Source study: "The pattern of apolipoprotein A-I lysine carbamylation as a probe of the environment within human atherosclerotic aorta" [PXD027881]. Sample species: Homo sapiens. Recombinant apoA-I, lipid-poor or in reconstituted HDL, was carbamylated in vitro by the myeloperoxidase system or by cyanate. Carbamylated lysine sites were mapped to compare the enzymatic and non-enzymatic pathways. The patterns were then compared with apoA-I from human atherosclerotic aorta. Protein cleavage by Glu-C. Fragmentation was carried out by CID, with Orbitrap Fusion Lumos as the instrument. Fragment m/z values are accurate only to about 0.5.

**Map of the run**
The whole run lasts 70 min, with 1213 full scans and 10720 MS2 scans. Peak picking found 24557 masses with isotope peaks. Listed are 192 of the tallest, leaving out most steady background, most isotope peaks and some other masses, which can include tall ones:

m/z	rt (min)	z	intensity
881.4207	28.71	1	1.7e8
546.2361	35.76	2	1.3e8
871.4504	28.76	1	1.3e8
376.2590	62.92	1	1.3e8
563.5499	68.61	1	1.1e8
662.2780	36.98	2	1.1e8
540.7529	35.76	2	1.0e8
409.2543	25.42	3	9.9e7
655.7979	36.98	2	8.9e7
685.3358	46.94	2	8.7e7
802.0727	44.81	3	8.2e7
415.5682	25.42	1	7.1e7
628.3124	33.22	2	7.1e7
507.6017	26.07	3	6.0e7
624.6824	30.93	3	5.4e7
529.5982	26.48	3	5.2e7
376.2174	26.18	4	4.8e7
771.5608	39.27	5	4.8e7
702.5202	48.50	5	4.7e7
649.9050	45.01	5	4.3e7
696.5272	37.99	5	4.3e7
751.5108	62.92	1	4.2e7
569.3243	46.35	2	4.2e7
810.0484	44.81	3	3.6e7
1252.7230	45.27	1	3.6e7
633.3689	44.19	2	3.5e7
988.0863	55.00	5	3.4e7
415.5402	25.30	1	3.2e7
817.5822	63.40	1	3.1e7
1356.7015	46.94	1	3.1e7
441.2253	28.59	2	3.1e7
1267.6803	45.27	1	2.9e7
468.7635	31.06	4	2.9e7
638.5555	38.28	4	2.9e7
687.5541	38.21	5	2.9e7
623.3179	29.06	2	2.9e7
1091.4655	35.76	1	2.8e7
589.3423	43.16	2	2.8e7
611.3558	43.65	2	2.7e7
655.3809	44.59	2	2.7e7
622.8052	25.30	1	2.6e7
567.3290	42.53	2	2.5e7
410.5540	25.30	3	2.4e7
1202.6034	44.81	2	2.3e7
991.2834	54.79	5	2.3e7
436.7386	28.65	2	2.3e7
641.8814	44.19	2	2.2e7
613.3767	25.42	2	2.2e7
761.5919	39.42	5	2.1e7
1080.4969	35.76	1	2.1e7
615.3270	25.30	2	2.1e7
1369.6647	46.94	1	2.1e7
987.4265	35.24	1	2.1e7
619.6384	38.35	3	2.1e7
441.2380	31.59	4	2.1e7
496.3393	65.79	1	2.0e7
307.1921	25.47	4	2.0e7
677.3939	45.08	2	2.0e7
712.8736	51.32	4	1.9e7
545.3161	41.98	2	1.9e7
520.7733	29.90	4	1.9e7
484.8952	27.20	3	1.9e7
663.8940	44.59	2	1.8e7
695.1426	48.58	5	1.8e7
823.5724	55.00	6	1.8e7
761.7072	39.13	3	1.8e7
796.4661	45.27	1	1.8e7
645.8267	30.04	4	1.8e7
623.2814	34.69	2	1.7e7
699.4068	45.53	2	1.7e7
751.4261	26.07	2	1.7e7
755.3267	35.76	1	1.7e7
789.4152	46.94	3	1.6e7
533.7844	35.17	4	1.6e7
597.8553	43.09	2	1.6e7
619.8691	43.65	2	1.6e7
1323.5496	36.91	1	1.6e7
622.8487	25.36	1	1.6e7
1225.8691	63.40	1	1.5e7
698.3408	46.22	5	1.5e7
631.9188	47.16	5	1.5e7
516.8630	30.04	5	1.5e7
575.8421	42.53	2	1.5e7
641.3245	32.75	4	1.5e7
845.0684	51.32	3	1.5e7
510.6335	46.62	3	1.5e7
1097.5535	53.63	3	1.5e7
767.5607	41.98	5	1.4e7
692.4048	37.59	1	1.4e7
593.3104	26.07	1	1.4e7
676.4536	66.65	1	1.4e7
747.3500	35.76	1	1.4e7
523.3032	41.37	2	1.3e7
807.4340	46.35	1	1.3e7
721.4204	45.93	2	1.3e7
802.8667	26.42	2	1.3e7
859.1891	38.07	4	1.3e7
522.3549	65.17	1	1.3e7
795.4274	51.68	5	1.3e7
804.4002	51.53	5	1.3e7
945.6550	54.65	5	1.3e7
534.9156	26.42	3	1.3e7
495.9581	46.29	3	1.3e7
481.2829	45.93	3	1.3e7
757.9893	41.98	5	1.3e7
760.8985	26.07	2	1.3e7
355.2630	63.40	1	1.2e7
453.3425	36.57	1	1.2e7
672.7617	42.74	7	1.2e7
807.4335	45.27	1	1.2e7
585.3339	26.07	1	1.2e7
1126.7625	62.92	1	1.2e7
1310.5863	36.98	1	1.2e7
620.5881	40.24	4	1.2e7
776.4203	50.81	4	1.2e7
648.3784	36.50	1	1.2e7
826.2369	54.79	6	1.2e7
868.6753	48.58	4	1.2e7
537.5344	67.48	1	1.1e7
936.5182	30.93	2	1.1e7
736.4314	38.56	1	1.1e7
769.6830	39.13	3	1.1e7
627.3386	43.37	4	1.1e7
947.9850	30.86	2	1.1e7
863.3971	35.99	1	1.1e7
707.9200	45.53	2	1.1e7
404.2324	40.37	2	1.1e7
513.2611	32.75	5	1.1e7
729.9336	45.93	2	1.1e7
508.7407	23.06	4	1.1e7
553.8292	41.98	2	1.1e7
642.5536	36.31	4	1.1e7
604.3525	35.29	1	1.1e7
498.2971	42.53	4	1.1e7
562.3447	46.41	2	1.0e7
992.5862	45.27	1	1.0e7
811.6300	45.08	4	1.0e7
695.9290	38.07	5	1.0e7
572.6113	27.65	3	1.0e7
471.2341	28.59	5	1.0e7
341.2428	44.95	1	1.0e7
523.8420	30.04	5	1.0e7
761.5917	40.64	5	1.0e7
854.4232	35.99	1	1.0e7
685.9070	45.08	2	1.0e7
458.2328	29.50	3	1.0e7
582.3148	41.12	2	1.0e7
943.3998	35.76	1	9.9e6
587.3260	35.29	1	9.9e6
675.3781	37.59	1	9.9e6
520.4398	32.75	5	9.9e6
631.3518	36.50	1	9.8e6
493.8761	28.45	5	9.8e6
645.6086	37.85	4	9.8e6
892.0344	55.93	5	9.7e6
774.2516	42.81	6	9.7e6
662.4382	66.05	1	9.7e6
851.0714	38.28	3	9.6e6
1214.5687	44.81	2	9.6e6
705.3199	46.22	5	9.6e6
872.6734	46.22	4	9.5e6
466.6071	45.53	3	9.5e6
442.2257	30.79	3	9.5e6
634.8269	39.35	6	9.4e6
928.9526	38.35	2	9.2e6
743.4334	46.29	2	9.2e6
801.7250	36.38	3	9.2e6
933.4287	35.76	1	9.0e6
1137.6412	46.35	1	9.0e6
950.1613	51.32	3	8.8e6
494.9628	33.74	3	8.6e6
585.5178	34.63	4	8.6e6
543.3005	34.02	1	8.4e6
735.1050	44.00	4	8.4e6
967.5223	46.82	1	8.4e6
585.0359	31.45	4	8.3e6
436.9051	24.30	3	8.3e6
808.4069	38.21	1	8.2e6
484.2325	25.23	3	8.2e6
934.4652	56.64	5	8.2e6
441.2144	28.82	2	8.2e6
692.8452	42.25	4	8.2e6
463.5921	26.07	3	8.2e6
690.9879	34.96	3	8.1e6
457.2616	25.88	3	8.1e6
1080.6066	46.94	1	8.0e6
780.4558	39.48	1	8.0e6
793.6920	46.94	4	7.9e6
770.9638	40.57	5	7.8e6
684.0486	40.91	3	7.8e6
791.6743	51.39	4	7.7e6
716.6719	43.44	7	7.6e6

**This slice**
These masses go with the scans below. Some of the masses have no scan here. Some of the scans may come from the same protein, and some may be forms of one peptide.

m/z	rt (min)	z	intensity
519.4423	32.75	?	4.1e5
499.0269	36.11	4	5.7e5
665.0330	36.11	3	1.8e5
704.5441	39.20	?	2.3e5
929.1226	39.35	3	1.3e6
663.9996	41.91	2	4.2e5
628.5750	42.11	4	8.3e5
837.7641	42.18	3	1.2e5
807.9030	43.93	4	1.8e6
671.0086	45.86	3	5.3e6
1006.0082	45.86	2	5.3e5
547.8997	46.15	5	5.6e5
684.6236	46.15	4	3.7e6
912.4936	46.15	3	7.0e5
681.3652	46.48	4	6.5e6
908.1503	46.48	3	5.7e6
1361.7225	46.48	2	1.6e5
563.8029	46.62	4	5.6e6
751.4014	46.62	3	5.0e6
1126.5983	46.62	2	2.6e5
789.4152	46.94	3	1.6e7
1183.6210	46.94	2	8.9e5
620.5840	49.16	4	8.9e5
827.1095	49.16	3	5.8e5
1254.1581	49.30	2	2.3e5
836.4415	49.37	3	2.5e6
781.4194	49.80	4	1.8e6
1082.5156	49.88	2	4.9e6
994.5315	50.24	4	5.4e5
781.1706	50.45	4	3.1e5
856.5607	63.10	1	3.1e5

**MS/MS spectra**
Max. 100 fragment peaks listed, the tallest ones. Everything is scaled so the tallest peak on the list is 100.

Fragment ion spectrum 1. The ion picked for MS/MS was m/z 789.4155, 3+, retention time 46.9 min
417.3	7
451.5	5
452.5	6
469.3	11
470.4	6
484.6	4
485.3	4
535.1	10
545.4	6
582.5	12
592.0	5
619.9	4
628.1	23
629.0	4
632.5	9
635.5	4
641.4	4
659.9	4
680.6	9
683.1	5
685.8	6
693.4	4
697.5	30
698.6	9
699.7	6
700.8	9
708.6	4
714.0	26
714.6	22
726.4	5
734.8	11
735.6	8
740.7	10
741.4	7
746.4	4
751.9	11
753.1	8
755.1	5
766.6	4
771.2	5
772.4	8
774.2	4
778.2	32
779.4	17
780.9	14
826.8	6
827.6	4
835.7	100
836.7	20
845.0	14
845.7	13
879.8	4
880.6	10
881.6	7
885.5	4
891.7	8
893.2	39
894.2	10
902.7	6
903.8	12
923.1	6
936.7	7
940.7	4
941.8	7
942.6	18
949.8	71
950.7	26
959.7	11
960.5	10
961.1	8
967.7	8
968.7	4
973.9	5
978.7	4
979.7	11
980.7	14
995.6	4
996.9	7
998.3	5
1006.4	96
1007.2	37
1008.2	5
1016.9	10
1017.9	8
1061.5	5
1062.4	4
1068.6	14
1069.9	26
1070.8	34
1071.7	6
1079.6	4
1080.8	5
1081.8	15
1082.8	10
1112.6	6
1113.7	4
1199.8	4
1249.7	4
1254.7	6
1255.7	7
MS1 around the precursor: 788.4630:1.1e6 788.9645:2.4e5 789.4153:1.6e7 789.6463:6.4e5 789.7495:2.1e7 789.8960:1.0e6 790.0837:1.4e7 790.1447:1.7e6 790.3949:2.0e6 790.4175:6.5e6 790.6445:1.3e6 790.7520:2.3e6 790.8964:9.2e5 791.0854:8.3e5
Match: NLKLLDNWDSVTSTFSKLRE
Certainty: near certain
Protein: Apolipoprotein A-I (APOA1, P02647)
Marked peaks: 835.7: y(14)++ | 1006.4: y(17)++ | 949.8: y(16)++ | 893.2: y(15)++ | 778.2: y(13)++ | 697.5: b(6) | 714.0: y(18)+++ | 1069.9: y(18)++ | 628.1: y(11)++ | 1068.6: y(9) | 582.5: b(5) | 469.3: b(4) | 880.6: y(7) | 740.7: b(19)+++ | 535.1: y(9)++ | 700.8: b(12)++ | 632.5: y(5) | 698.6: b(6) isotope | 967.7: y(8) | 881.6: y(7) isotope | 417.3: y(3) | 545.4: y(4) | 1254.7: y(11) | 1112.6: b(9) | 1113.7: b(9) isotope | 968.7: y(8) isotope | 1199.8: b(10)

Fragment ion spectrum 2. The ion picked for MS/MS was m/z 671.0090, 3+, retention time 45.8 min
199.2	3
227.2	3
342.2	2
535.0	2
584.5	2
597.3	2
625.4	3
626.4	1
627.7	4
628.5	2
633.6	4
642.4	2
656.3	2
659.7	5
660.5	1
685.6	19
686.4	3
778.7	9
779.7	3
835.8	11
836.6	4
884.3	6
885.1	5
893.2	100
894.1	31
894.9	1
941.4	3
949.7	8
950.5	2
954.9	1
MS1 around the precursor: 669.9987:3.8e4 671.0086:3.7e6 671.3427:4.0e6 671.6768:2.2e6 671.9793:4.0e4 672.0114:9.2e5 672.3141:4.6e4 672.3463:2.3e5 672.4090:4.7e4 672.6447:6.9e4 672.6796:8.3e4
Relative to scan 1, this peptide measures about 355.22 Da lighter. Recurring here: scan 1's y(9)++, y(13)++, y(14)++, y(15)++ and y(16)++. Moved by the same mass: that scan's b(5) to 227.2 (b(2) here), b(6) to 342.2 (b(3) here).
Match: LLDNWDSVTSTFSKLRE
Certainty: near certain
Protein: Apolipoprotein A-I (APOA1, P02647)
Marked peaks: 893.2: y(15)++ | 685.6: y(12)++ | 835.8: y(14)++ | 778.7: y(13)++ | 949.7: y(16)++ | 633.6: y(16)+++ | 227.2: b(2) | 625.4: b(5)-NH3 | 199.2: a(2) | 535.0: y(9)++ | 642.4: b(5) | 342.2: b(3) | 626.4: b(5)-NH3 isotope

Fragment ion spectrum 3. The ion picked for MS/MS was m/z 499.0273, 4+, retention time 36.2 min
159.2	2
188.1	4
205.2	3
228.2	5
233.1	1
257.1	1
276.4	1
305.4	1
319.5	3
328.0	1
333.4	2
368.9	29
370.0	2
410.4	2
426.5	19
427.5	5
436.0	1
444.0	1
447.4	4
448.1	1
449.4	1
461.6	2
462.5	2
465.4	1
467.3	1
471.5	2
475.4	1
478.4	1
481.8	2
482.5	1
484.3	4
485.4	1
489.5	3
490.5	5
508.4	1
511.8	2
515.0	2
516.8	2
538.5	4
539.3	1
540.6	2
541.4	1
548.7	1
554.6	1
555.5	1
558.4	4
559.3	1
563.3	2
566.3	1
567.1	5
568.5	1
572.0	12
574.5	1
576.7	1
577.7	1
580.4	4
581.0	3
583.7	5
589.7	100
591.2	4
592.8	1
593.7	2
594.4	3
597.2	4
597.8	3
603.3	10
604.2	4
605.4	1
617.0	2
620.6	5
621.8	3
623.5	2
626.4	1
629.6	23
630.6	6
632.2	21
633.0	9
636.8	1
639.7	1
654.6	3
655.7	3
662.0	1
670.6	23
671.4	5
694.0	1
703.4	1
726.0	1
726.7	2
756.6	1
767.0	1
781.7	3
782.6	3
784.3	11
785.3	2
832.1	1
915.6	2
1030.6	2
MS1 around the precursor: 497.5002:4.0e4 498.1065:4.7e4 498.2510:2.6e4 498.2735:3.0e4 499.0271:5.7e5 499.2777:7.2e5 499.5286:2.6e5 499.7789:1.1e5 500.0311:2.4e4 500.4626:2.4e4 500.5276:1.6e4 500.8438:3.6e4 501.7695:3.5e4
Match: VKAKVQPYLDDFQKKW
Certainty: near certain
Protein: Apolipoprotein A-I (APOA1, P02647)
Marked peaks: 589.7: y(4) or y(14)+++ | 368.9: y(5)++ | 670.6: y(10)++ | 629.6: b(11)++ | 632.2: y(15)+++ | 426.5: y(6)++ | 572.0: b(10)++ | 784.3: y(12)++ | 228.2: b(2) | 654.6: b(6) | 205.2: y(1) | 540.6: y(8)++ | 159.2: imm(W) | 333.4: y(2) | 410.4: b(4)-NH3 | 461.6: y(3)

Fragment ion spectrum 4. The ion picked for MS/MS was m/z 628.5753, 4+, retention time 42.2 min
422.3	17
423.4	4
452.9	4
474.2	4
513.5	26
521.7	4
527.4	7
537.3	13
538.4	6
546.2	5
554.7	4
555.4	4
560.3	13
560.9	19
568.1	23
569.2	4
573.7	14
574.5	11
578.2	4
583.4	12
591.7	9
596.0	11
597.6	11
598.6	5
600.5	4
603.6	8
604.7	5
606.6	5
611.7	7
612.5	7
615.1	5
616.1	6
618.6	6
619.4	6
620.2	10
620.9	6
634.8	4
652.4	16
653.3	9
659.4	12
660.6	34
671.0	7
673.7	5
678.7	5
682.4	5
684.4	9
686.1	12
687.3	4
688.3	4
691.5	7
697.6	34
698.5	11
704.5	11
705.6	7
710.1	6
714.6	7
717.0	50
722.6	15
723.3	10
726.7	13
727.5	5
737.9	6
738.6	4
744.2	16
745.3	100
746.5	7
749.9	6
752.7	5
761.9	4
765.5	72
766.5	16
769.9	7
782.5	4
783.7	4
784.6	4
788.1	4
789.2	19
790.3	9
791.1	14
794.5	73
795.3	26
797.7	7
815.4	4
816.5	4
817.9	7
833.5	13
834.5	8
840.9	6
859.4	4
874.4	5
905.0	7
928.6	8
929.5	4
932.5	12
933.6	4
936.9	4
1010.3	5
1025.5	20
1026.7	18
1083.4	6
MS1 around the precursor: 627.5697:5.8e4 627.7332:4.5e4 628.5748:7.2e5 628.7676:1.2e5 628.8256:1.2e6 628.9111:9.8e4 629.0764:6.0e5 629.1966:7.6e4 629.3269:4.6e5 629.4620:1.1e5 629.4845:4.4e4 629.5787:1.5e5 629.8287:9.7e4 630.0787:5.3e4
Match: MSKDLEEVKAKVQPYLDDFQK
Certainty: near certain
Protein: Apolipoprotein A-I (APOA1, P02647)
Marked peaks: 794.5: y(20)+++ | 765.5: y(6) | 697.6: b(18)+++ | 513.5: y(8)++ | 1025.5: y(8) | 422.3: y(3) | 652.4: y(5) | 744.2: b(13)++ | 766.5: y(6) isotope | 726.7: y(12)++ | 833.5: b(7) | 537.3: y(4) | 659.4: b(17)+++ | 932.5: b(8) | 704.5: b(6) | 653.3: y(5) isotope | 834.5: b(7) isotope | 928.6: y(7) | 929.5: y(7) isotope | 423.4: y(3) isotope | 815.4: b(7)-H2O | 933.6: b(8) isotope

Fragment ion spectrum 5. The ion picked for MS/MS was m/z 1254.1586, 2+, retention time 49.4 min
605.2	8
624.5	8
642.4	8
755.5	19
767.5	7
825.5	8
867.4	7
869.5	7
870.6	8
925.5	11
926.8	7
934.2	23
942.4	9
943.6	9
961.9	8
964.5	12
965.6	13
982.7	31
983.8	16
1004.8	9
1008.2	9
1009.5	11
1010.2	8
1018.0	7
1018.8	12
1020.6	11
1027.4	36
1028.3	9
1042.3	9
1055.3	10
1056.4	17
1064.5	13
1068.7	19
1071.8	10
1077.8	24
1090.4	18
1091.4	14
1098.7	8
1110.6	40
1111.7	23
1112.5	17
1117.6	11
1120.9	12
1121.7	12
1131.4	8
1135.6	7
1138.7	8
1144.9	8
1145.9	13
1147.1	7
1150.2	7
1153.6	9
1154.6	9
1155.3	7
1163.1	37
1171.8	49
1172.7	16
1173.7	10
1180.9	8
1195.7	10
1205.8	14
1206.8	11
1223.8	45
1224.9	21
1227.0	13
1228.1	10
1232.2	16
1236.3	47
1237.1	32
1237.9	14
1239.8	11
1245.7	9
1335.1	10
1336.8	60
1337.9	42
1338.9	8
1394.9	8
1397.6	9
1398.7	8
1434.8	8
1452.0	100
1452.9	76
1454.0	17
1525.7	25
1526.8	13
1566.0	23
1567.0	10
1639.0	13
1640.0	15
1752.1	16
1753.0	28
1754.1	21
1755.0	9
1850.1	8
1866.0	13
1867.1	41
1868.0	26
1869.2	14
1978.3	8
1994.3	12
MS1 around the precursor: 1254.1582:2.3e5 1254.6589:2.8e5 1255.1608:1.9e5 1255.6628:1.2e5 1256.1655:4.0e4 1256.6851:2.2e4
Match: GSALGKQLNLKLLDNWDSVTSTF
Certainty: near certain
Protein: Apolipoprotein A-I (APOA1, P02647)
Marked peaks: 1452.0: b(14) | 1452.9: b(14) isotope | 1336.8: b(13) | 1171.8: b(22)++ or y(10) | 1223.8: b(12) | 1337.9: b(13) isotope | 1867.1: b(17) | 1110.6: b(11) | 1027.4: b(19)++ | 982.7: b(10) | 1753.0: y(15) | 1868.0: b(17) isotope | 1525.7: y(13) | 1566.0: b(15) | 1111.7: b(11) isotope | 1754.1: y(15) isotope | 1224.9: b(12) isotope | 755.5: b(8) | 1090.4: y(19)++ | 1056.4: y(9) | 1752.1: b(16) | 983.8: b(10) isotope | 1640.0: y(14) isotope | 1205.8: b(12)-H2O | 965.6: b(10)-NH3 | 1639.0: y(14) | 1866.0: y(16) | 1526.8: y(13) isotope | 1994.3: y(17) | 1567.0: b(15) isotope | 942.4: y(8) | 1154.6: y(10)-NH3 | 1153.6: y(10)-H2O | 1397.6: y(12) | 1434.8: b(14)-NH3 | 1850.1: b(17)-NH3 | 642.4: b(7) | 624.5: b(7)-H2O | 1398.7: y(12) isotope | 869.5: b(9)

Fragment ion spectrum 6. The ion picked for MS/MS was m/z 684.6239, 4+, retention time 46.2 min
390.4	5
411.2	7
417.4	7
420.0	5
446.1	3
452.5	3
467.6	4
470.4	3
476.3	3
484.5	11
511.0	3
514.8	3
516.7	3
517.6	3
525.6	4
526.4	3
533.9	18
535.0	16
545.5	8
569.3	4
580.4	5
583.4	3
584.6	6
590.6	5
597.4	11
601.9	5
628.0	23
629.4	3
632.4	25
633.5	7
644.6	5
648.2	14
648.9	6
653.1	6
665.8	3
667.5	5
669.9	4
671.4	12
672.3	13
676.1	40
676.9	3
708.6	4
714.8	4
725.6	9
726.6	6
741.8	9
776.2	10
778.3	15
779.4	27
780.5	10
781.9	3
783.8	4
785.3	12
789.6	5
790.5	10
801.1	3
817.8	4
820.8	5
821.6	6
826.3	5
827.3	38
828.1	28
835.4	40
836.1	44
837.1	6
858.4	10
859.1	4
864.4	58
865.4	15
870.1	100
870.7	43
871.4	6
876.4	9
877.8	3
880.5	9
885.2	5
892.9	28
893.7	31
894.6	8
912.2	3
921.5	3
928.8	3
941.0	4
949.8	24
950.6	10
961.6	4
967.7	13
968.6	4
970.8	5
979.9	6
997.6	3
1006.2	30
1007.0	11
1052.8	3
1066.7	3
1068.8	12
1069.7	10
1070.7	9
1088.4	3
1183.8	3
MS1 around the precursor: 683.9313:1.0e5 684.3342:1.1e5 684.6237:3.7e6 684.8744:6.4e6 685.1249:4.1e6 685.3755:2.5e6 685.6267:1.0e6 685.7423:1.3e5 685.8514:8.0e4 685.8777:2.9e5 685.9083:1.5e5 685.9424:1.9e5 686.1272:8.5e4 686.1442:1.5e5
Relative to scan 1, this peptide measures about 369.24 Da heavier. The peaks in common include that scan's y(8), y(9), y(11)++, y(13)++, y(14)++, y(15)++, y(16)++ and y(17)++. Moved by the same mass: that scan's b(6) to 1066.7 (b(9) here).
Match: KQLNLKLLDNWDSVTSTFSKLRE
Certainty: near certain
Protein: Apolipoprotein A-I (APOA1, P02647)
Marked peaks: 870.1: y(22)+++ | 835.4: y(14)++ | 827.3: y(21)+++ | 1006.2: y(17)++ | 892.9: y(15)++ | 779.4: y(6) | 632.4: y(5) | 949.8: y(16)++ | 628.0: y(11)++ | 533.9: b(9)++ | 778.3: y(13)++ | 967.7: y(8) | 671.4: y(17)+++ | 785.3: b(13)++ | 1068.8: y(9) | 597.4: b(5) | 484.5: b(4) or y(8)++ | 776.2: b(13)-H2O++ | 780.5: y(6) isotope | 880.5: y(7) | 725.6: b(6) | 741.8: b(12)++ | 545.5: y(4) | 417.4: y(3) | 633.5: y(5) isotope | 968.6: y(8) isotope | 1066.7: b(9)

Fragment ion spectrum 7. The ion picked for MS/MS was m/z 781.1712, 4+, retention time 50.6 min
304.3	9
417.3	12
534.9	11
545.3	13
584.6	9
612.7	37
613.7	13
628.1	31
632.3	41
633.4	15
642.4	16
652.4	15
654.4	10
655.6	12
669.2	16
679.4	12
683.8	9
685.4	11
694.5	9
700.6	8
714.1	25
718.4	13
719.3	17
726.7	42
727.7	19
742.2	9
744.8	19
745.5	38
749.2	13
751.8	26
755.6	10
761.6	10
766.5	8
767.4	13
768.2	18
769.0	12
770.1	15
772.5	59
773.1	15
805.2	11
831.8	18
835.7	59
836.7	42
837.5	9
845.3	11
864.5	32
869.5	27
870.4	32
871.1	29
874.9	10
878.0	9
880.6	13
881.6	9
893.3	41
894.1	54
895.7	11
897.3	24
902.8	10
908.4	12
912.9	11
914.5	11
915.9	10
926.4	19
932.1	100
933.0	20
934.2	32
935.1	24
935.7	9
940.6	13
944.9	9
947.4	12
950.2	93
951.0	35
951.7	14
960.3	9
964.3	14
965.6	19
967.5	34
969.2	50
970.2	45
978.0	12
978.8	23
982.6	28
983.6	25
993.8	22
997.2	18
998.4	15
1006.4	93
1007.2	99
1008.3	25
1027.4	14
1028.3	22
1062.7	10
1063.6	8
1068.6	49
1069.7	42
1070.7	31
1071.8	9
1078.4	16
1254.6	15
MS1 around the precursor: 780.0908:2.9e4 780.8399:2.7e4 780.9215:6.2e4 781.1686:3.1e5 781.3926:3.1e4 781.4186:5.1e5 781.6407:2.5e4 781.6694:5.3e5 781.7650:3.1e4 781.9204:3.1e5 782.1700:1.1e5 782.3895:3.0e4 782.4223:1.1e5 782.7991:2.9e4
Against scan 6, the neutral mass is about 386.19 Da heavier. Shared peaks include that scan's y(7), y(8), y(9), y(14)++, y(15)++, y(16)++, y(17)++ and y(22)+++. Shifted by that mass, divided by the ion's charge: that scan's b(9)++ to 726.7 (b(14)++ here), b(13)++ to 978.0 (b(18)++ here).
Match: GSALGKQLNLKLLDN[Deamidated]WDSVTSTFSKLRE
Certainty: likely
Alternatives: GSALGKQLNLKLLDNWDSVTSTFSKLRE picked at isotope +1 [long shot]
Deamidation and a 13C precursor both add about 1 Da.
Protein: Apolipoprotein A-I (APOA1, P02647)
Marked peaks, assuming the first: 932.1: y(24)+++ | 1006.4: y(17)++ | 950.2: y(16)++ | 835.7: y(14)++ | 1068.6: y(9) | 1069.7: y(9) isotope | 726.7: b(14)++ | 893.3: y(15)++ | 632.3: y(5) | 612.7: b(12)++ | 967.5: y(8) | 870.4: y(22)+++ | 982.6: b(10) | 869.5: b(9) | 965.6: b(10)-NH3 | 642.4: b(7) | 669.2: b(13)++ | 633.4: y(5) isotope | 1254.6: y(11) | 545.3: y(4) | 880.6: y(7) | 417.3: y(3) | 978.0: b(18)++ | 755.6: b(8) | 881.6: y(7) isotope | 304.3: y(2)

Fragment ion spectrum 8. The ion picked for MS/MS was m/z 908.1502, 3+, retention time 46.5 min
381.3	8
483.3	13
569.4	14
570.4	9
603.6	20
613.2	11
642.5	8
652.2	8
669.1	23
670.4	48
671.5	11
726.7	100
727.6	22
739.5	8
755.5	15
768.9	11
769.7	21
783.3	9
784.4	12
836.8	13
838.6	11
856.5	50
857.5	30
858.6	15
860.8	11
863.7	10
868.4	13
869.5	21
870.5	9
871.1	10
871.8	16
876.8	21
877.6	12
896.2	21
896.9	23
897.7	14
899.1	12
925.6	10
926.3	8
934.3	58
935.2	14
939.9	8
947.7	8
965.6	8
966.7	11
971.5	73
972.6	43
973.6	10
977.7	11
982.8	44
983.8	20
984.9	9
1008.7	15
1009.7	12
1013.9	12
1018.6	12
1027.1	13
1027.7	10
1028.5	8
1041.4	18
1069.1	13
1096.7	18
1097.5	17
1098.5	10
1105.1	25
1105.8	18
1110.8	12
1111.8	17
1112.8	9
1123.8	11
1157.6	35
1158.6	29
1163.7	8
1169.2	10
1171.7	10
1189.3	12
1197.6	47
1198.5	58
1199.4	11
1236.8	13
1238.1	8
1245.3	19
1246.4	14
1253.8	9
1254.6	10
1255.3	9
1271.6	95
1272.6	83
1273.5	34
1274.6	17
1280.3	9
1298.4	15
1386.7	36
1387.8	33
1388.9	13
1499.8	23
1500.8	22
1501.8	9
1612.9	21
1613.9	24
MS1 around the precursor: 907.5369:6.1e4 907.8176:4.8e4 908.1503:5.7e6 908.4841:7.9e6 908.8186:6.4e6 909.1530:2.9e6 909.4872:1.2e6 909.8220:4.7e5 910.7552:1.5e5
Compared with scan 5, this peptide measures about 215.13 Da heavier. Shared peaks include that scan's b(7), b(8), b(9), b(10), b(11) and b(19)++. Shifted by that mass, divided by the ion's charge: scan 5's y(8) to 1157.6 (y(10) here), y(9) to 1271.6 (y(11) here), y(12) to 1612.9 (y(14) here), y(19)++ to 1197.6 (y(21)++ here).
Match: GSALGKQLNLKLLDNWDSVTSTFSK
Certainty: near certain
Protein: Apolipoprotein A-I (APOA1, P02647)
Marked peaks: 726.7: b(14)++ | 1271.6: y(11) | 1272.6: y(11) isotope | 971.5: y(9) | 934.3: b(17)++ | 856.5: y(8) | 670.4: y(6) | 1197.6: y(21)++ | 982.8: b(10) | 972.6: y(9) isotope | 1386.7: y(12) | 1157.6: y(10) | 1387.8: y(12) isotope | 857.5: y(8) isotope | 1158.6: y(10) isotope | 1105.1: y(19)++ | 1613.9: y(14) isotope | 669.1: b(13)++ | 1499.8: y(13) | 1500.8: y(13) isotope | 1612.9: y(14) | 869.5: b(9) | 876.8: b(16)++ | 983.8: b(10) isotope | 603.6: b(12)-H2O++ | 1245.3: b(23)++ or y(22)-H2O++ | 1041.4: y(18)++ | 755.5: b(8) | 569.4: y(5) | 1027.1: b(19)++ | 1110.8: b(11) | 671.5: y(6) isotope | 977.7: b(18)++ | 1169.2: y(20)++ | 871.1: y(15)++ | 1171.7: b(22)++ | 1254.6: y(22)++ or y(11)-NH3 | 870.5: b(9) isotope | 965.6: b(10)-NH3 | 381.3: y(3) | 642.5: b(7)

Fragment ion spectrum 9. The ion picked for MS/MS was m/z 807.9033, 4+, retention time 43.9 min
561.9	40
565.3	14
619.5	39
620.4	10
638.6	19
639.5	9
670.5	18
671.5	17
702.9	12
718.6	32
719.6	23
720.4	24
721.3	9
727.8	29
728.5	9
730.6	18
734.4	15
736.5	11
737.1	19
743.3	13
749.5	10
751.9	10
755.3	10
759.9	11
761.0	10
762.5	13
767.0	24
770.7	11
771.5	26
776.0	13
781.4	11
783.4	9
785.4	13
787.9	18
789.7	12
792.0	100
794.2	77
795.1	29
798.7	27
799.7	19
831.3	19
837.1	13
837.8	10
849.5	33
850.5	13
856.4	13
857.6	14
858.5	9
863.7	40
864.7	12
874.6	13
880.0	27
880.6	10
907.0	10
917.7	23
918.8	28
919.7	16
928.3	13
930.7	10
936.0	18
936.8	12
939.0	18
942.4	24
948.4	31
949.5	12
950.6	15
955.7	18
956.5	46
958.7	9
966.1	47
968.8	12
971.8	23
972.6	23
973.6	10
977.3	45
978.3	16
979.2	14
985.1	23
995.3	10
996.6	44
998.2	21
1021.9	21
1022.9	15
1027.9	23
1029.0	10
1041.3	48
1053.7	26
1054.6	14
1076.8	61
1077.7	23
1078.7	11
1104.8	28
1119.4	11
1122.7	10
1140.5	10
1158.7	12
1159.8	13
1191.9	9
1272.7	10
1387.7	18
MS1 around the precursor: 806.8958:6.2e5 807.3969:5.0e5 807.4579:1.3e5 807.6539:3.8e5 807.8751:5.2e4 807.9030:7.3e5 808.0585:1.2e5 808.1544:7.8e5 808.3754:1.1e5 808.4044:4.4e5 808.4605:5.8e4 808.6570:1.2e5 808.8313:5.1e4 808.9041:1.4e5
Match: M[Oxidation]SKDLEEVKAKVQPYLDDFQKKWQEE picked at isotope +1
Certainty: near certain
Protein: Apolipoprotein A-I (APOA1, P02647)
Marked peaks: 794.2: y(19)+++ | 1076.8: y(17)++ | 1041.3: y(16)++ | 977.3: y(15)++ | 561.9: y(8)++ | 863.7: y(13)++ | 619.5: y(9)++ | 849.5: b(7) | 948.4: b(8) | 1053.7: b(18)++ | 720.4: b(6) | 638.6: b(11)++ | 850.5: b(7) isotope | 949.5: b(8) isotope | 751.9: b(13)++ or b(19)+++ | 1122.7: y(8) | 721.3: b(6) isotope

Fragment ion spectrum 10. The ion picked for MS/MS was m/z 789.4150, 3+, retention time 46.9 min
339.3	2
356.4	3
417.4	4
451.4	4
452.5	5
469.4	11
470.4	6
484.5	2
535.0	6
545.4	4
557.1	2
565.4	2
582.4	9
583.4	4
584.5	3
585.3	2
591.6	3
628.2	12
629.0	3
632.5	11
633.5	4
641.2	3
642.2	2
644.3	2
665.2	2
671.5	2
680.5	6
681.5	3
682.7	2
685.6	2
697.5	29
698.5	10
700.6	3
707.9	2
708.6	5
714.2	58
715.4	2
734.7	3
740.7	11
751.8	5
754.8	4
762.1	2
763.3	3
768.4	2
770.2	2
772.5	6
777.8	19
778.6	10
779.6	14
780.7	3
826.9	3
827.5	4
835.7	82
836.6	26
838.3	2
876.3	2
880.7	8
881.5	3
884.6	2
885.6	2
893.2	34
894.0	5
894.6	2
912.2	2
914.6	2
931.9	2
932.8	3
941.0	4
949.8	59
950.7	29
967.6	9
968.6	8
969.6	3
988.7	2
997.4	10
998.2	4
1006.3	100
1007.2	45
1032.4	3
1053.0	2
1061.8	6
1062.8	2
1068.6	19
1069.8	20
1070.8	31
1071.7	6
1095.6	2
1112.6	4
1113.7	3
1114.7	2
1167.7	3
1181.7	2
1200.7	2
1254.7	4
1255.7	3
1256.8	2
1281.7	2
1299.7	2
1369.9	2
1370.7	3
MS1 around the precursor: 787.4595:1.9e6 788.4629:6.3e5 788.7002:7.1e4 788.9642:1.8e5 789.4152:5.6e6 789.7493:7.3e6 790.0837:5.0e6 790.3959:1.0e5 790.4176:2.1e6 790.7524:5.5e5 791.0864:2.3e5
The same precursor as scan 1 and at about the same time. Shared peaks include that scan's y(9), y(11), y(11)++, y(14)++, y(15)++, y(16)++, y(17)++ and y(18)+++.
Match: NLKLLDNWDSVTSTFSKLRE
Certainty: near certain
Protein: Apolipoprotein A-I (APOA1, P02647)
Marked peaks: 1006.3: y(17)++ | 835.7: y(14)++ | 949.8: y(16)++ | 714.2: y(18)+++ | 893.2: y(15)++ | 697.5: b(6) | 1068.6: y(9) | 779.6: y(6) | 628.2: y(11)++ | 632.5: y(5) | 469.4: b(4) | 740.7: b(19)+++ | 698.5: b(6) isotope | 967.6: y(8) | 582.4: b(5) | 880.7: y(7) | 680.5: b(6)-NH3 | 1254.7: y(11) | 633.5: y(5) isotope | 545.4: y(4) | 417.4: y(3) | 451.4: b(4)-H2O | 583.4: b(5) isotope | 1112.6: b(9) | 780.7: y(6) isotope | 1167.7: y(10) | 881.5: y(7) isotope | 1255.7: y(11) isotope | 356.4: b(3) | 681.5: b(6)-NH3 isotope | 1095.6: b(9)-NH3 | 1369.9: y(12) | 1281.7: b(11)-NH3 | 565.4: b(5)-NH3

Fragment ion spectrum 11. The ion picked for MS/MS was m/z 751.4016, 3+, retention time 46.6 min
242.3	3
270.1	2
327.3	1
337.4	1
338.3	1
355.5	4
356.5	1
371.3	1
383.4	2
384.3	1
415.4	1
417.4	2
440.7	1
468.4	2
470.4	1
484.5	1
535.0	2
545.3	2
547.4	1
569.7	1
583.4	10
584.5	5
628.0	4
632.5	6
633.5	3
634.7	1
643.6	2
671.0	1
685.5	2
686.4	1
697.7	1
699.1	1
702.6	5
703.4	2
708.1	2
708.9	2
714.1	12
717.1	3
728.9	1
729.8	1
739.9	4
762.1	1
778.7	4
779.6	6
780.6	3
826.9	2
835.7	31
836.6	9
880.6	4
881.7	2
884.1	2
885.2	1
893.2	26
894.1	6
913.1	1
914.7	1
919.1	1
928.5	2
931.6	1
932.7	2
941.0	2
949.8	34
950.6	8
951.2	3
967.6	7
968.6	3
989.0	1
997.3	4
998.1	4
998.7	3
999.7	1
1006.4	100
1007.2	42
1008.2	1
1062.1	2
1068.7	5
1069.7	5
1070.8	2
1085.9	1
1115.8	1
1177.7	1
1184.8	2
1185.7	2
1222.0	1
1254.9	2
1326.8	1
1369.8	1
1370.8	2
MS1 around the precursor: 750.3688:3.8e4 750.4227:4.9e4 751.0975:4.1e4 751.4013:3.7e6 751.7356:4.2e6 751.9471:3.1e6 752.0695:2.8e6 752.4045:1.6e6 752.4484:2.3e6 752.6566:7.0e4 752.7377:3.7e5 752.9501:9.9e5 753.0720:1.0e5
Relative to scan 10, this peptide measures about 114.04 Da lighter. Recurring here: that scan's y(9), y(11), y(11)++, y(14)++, y(15)++, y(16)++, y(17)++ and y(18)+++. Moved by the same mass: that scan's b(3) to 242.3 (b(2) here), b(4) to 355.5 (b(3) here), b(5) to 468.4 (b(4) here), b(6) to 583.4 (b(5) here), b(9) to 998.7 (b(8) here).
Match: LKLLDNWDSVTSTFSKLRE
Certainty: near certain
Protein: Apolipoprotein A-I (APOA1, P02647)
Marked peaks: 1006.4: y(17)++ | 949.8: y(16)++ | 835.7: y(14)++ | 893.2: y(15)++ | 714.1: y(18)+++ | 583.4: b(5) | 967.6: y(8) | 779.6: y(6) | 632.5: y(5) | 1068.7: y(9) | 778.7: y(13)++ | 628.0: y(11)++ | 355.5: b(3) | 880.6: y(7) | 242.3: b(2) | 998.7: b(8) | 633.5: y(5) isotope | 968.6: y(8) isotope | 780.6: y(6) isotope | 1254.9: y(11) | 417.4: y(3) | 468.4: b(4) | 643.6: b(11)++ | 1184.8: b(10) | 685.5: y(12)++ | 884.1: y(15)-H2O++ | 881.7: y(7) isotope | 1185.7: b(10) isotope | 999.7: b(8) isotope | 356.5: b(3) isotope

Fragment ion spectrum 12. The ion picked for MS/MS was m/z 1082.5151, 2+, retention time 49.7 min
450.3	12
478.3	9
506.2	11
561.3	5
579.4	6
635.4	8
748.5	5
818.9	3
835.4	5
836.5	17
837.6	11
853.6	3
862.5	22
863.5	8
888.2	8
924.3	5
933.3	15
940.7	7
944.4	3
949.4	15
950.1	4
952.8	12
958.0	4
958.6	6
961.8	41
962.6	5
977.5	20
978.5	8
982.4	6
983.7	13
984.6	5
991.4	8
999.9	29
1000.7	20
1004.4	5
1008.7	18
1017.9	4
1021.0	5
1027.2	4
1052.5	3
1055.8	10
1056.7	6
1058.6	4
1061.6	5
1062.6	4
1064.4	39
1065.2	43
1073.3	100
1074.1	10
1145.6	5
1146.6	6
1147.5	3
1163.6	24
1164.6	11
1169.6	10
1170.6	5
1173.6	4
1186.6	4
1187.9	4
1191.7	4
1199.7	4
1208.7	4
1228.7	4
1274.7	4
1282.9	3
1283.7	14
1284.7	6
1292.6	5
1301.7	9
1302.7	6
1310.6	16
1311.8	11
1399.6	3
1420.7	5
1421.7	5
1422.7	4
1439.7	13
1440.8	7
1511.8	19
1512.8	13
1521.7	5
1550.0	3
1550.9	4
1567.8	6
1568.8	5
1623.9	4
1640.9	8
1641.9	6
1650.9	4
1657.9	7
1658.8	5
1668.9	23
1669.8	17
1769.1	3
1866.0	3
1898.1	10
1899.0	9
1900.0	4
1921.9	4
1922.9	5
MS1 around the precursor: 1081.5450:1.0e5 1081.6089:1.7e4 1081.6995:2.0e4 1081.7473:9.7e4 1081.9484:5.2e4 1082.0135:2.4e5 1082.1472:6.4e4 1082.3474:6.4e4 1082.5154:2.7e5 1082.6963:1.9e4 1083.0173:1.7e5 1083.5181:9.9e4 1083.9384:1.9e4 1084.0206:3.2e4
Match: QLGPVTQEFWDNLEKETE picked at isotope +1
Certainty: near certain
Protein: Apolipoprotein A-I (APOA1, P02647)
Marked peaks: 1073.3: p-H2O++ | 961.8: y(16)++ | 1163.6: y(9) | 1668.9: y(13) | 862.5: y(7) | 977.5: y(8) | 1511.8: b(13)-NH3 | 1008.7: b(17)++ | 836.5: b(8)-NH3 | 1669.8: y(13) isotope | 1310.6: y(10) | 933.3: y(15)++ | 1283.7: b(11)-H2O | 1512.8: b(13)-NH3 isotope | 1439.7: y(11) | 1164.6: y(9) isotope | 837.6: b(8)-NH3 isotope | 1311.8: y(10) isotope | 506.2: y(4) | 1169.6: b(10)-NH3 | 1301.7: b(11) | 478.3: b(5)-NH3 | 978.5: y(8) isotope | 1640.9: b(14)-NH3 | 635.4: y(5) | 863.5: y(7) isotope | 1657.9: b(14) | 1440.8: y(11) isotope | 1302.7: b(11) isotope | 1146.6: y(9)-NH3 | 579.4: b(6)-NH3 | 1641.9: b(14)-NH3 isotope | 1567.8: y(12) | 1421.7: y(11)-H2O | 1658.8: b(14) isotope | 1292.6: y(10)-H2O | 748.5: y(6) | 1922.9: y(16) isotope | 1170.6: b(10)-NH3 isotope | 1568.8: y(12) isotope | 1145.6: y(9)-H2O | 1186.6: b(10) | 1921.9: y(16) | 1650.9: y(13)-H2O | 1147.5: y(9)-NH3 isotope | 853.6: b(8)

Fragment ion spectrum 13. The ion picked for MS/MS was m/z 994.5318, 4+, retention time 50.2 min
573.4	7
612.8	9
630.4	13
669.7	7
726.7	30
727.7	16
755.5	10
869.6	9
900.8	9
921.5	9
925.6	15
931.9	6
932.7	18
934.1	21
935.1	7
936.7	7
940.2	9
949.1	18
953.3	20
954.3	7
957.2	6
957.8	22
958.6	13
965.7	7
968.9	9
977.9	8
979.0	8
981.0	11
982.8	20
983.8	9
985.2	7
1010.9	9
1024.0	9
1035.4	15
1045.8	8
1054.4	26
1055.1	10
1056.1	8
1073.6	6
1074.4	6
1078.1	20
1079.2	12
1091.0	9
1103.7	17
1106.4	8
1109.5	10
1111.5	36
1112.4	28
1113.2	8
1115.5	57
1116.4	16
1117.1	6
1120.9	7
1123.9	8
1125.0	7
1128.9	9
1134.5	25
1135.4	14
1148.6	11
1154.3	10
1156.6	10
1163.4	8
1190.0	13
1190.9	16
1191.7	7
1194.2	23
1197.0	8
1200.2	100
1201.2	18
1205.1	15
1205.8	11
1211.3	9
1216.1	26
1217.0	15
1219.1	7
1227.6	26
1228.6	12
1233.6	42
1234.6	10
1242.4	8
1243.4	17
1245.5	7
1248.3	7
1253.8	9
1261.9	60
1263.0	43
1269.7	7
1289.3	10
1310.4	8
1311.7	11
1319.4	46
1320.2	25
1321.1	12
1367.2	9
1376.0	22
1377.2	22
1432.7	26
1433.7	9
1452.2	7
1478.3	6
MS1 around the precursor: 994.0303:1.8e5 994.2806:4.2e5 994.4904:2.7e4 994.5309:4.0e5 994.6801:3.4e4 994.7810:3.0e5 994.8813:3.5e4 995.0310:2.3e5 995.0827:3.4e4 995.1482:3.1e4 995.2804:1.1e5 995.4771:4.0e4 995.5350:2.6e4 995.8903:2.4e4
Match: GSALGKQLNLKLLDNWDSVTSTFSKLREQLGPVTQE picked at isotope +2
Certainty: very likely
Alternatives: GSALGKQLNLKLLDN[Deamidated]WDSVTSTFSKLREQLGPVTQE picked at isotope +1 [long shot]
Deamidation and a 13C precursor both add about 1 Da.
Protein: Apolipoprotein A-I (APOA1, P02647)
Marked peaks, assuming the first: 1261.9: y(22)++ | 1115.5: b(30)+++ | 1319.4: y(23)++ | 1233.6: b(34)+++ | 1111.5: y(20)++ or y(29)+++ | 726.7: b(14)++ | 1054.4: y(19)++ | 1376.0: y(24)++ | 630.4: y(6) | 755.5: b(8) | 1156.6: y(10) | 869.6: b(9) | 1269.7: y(11) | 573.4: y(5) | 1478.3: b(27)-H2O++

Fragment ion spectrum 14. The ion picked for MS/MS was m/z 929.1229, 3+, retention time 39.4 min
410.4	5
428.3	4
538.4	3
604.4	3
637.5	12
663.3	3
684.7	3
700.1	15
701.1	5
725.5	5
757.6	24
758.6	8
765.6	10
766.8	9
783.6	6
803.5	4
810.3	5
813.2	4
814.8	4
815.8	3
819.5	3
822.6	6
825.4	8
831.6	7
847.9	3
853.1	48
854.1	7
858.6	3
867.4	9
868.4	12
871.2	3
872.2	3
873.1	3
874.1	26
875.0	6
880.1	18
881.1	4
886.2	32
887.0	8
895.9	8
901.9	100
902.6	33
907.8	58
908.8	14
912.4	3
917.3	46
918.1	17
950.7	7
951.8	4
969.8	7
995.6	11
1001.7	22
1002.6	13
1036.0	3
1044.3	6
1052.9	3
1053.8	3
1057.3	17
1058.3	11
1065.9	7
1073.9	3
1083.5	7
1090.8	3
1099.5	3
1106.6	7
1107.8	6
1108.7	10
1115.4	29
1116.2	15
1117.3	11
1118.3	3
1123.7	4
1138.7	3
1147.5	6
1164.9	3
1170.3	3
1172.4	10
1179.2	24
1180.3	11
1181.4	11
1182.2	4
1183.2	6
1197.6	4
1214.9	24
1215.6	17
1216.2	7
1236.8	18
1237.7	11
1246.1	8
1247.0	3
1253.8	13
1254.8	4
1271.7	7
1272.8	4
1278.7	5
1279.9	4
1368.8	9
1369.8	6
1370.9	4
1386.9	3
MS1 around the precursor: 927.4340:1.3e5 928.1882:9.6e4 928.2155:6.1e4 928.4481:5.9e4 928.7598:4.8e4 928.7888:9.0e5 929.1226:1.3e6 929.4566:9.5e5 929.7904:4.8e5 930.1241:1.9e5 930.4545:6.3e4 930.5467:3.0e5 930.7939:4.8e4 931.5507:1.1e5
Match: EVKAKVQPYLDDFQKKWQEEM[Oxidation]E picked at isotope +1
Certainty: near certain
Protein: Apolipoprotein A-I (APOA1, P02647)
Marked peaks: 853.1: y(20)+++ | 886.2: y(21)+++ | 1115.4: y(17)++ | 1214.9: y(19)++ | 757.6: y(11)++ | 1179.2: y(18)++ | 1001.7: y(15)++ | 1236.8: b(20)-H2O++ | 700.1: y(10)++ | 637.5: b(6)-H2O | 995.6: y(7) | 1172.4: b(19)-H2O++ | 1368.8: b(12)-H2O | 867.4: y(6) | 895.9: b(15)++ | 1246.1: b(20)++ | 1271.7: b(11) | 831.6: b(14)++ | 783.6: b(7) | 1369.8: b(12)-H2O isotope | 1278.7: y(20)++ | 814.8: y(12)++ | 428.3: b(4) | 1272.8: b(11) isotope | 538.4: b(5)-H2O

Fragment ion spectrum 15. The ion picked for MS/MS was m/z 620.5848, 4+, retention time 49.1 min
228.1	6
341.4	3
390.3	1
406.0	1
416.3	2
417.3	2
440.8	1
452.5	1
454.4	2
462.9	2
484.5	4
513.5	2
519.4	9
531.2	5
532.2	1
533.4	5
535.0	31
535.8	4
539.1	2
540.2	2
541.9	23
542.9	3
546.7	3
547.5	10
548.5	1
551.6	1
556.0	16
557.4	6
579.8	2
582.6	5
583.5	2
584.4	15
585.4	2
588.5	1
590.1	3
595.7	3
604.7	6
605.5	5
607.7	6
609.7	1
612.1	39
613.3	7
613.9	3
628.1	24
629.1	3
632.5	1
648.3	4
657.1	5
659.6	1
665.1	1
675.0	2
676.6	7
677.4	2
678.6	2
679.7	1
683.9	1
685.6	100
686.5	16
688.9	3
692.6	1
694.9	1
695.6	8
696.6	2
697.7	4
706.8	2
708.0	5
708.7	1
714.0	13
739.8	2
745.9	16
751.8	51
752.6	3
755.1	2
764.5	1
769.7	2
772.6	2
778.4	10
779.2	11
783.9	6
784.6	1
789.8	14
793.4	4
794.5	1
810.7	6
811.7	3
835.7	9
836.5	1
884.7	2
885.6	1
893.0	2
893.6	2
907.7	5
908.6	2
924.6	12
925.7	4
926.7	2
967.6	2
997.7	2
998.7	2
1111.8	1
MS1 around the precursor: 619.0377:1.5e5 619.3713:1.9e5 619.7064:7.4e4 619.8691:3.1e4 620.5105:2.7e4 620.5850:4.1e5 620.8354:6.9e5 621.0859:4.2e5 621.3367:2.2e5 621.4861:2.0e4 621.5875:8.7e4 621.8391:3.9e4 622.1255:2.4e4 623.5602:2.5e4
Relative to scan 1, this peptide measures about 113.09 Da heavier. Recurring here: scan 1's y(8), y(9)++, y(11)++, y(14)++ and y(18)+++. Shifted by that mass: scan 1's b(4) to 582.6 (b(5) here), b(5) to 695.6 (b(6) here), b(6) to 810.7 (b(7) here).
Match: LNLKLLDNWDSVTSTFSKLRE
Certainty: near certain
Protein: Apolipoprotein A-I (APOA1, P02647)
Marked peaks: 685.6: y(12)++ | 751.8: y(19)+++ | 535.0: y(9)++ | 628.1: y(11)++ | 556.0: b(9)++ | 584.4: y(10)++ | 789.8: y(20)+++ | 714.0: y(18)+++ | 924.6: b(8) or b(16)++ | 778.4: y(13)++ or b(20)+++ | 835.7: y(14)++ | 519.4: y(13)+++ | 695.6: b(6) | 810.7: b(7) | 228.1: b(2) | 657.1: b(11)++ | 582.6: b(5) | 341.4: b(3) | 811.7: b(7) isotope | 696.6: b(6) isotope | 967.6: y(8) | 583.5: b(5) isotope

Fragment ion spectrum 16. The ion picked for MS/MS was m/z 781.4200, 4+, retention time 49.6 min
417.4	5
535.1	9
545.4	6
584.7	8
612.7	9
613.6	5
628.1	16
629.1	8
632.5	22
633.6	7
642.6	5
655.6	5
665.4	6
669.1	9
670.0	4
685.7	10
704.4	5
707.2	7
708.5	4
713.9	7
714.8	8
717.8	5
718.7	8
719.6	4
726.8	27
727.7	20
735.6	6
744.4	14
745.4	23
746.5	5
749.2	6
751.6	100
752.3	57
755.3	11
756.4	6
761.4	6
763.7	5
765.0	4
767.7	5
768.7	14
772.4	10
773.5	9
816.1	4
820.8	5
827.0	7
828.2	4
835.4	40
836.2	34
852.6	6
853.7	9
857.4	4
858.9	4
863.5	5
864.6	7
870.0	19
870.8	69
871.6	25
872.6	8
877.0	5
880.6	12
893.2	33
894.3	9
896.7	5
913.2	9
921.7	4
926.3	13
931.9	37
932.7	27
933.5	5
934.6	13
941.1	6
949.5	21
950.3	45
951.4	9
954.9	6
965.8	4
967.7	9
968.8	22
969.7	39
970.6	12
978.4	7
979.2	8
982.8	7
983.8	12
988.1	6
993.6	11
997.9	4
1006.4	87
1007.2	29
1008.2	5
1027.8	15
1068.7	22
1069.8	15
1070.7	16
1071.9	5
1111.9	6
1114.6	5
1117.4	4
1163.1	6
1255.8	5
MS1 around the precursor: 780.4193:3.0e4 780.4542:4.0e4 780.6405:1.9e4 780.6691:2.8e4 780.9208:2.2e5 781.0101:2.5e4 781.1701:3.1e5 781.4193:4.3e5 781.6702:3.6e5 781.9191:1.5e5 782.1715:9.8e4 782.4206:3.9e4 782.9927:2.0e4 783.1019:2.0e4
Match: GSALGKQLN[Deamidated]LKLLDNWDSVTSTFSKLRE picked at isotope +1
Certainty: likely
Alternatives: GSALGKQ[Deamidated]LNLKLLDNWDSVTSTFSKLRE picked at isotope +1 [long shot]
Protein: Apolipoprotein A-I (APOA1, P02647)
Marked peaks, assuming the first: 751.6: y(19)+++ | 1006.4: y(17)++ | 870.8: b(9) | 835.4: y(14)++ | 931.9: y(24)+++ | 893.2: y(15)++ | 871.6: b(9) isotope | 1068.7: y(9) | 632.5: y(5) | 1069.8: y(9) isotope | 1027.8: b(19)++ | 983.8: b(10) | 880.6: y(7) | 993.6: y(26)+++ | 685.7: y(12)++ or b(19)+++ | 535.1: y(9)++ | 913.2: y(23)+++ | 967.7: y(8) | 633.6: y(5) isotope | 545.4: y(4) | 1111.9: b(11) | 642.6: b(7) | 417.4: y(3)

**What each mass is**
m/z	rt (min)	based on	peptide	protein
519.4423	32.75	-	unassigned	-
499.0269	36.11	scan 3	VKAKVQPYLDDFQKKW	APOA1
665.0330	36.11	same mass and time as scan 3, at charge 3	VKAKVQPYLDDFQKKW	APOA1
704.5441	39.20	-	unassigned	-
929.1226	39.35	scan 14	EVKAKVQPYLDDFQKKWQEEM[Oxidation]E picked at isotope +1	APOA1
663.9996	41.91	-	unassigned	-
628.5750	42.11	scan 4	MSKDLEEVKAKVQPYLDDFQK	APOA1
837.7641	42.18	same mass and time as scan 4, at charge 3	MSKDLEEVKAKVQPYLDDFQK	APOA1
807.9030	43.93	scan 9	M[Oxidation]SKDLEEVKAKVQPYLDDFQKKWQEE picked at isotope +1	APOA1
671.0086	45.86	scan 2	LLDNWDSVTSTFSKLRE	APOA1
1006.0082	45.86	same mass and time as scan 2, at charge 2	LLDNWDSVTSTFSKLRE	APOA1
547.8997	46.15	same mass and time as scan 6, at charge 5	KQLNLKLLDNWDSVTSTFSKLRE	APOA1
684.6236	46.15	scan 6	KQLNLKLLDNWDSVTSTFSKLRE	APOA1
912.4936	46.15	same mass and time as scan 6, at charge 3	KQLNLKLLDNWDSVTSTFSKLRE	APOA1
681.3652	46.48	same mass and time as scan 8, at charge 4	GSALGKQLNLKLLDNWDSVTSTFSK	APOA1
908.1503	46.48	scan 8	GSALGKQLNLKLLDNWDSVTSTFSK	APOA1
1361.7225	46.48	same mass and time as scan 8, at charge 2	GSALGKQLNLKLLDNWDSVTSTFSK	APOA1
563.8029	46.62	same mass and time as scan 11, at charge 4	LKLLDNWDSVTSTFSKLRE	APOA1
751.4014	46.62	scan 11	LKLLDNWDSVTSTFSKLRE	APOA1
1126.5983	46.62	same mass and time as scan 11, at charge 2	LKLLDNWDSVTSTFSKLRE	APOA1
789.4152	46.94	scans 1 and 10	NLKLLDNWDSVTSTFSKLRE	APOA1
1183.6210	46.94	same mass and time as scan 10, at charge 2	NLKLLDNWDSVTSTFSKLRE	APOA1
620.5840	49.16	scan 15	LNLKLLDNWDSVTSTFSKLRE	APOA1
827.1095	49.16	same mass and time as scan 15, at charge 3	LNLKLLDNWDSVTSTFSKLRE	APOA1
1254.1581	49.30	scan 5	GSALGKQLNLKLLDNWDSVTSTF	APOA1
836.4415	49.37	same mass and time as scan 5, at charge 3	GSALGKQLNLKLLDNWDSVTSTF	APOA1
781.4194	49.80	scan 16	GSALGKQLN[Deamidated]LKLLDNWDSVTSTFSKLRE picked at isotope +1 (uncertain)	APOA1
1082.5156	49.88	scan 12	QLGPVTQEFWDNLEKETE picked at isotope +1	APOA1
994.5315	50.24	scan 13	GSALGKQLNLKLLDNWDSVTSTFSKLREQLGPVTQE picked at isotope +2	APOA1
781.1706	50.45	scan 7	GSALGKQLNLKLLDN[Deamidated]WDSVTSTFSKLRE (uncertain)	APOA1
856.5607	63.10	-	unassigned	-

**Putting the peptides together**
- Scans 1, 2, 3, 4, 5, 6, 7, 8, 9, 10, 11, 12, 13, 14, 15 and 16: 14 peptides of Apolipoprotein A-I (APOA1, P02647). These scans cover residues 59-104 and 110-137 of its 267 residues.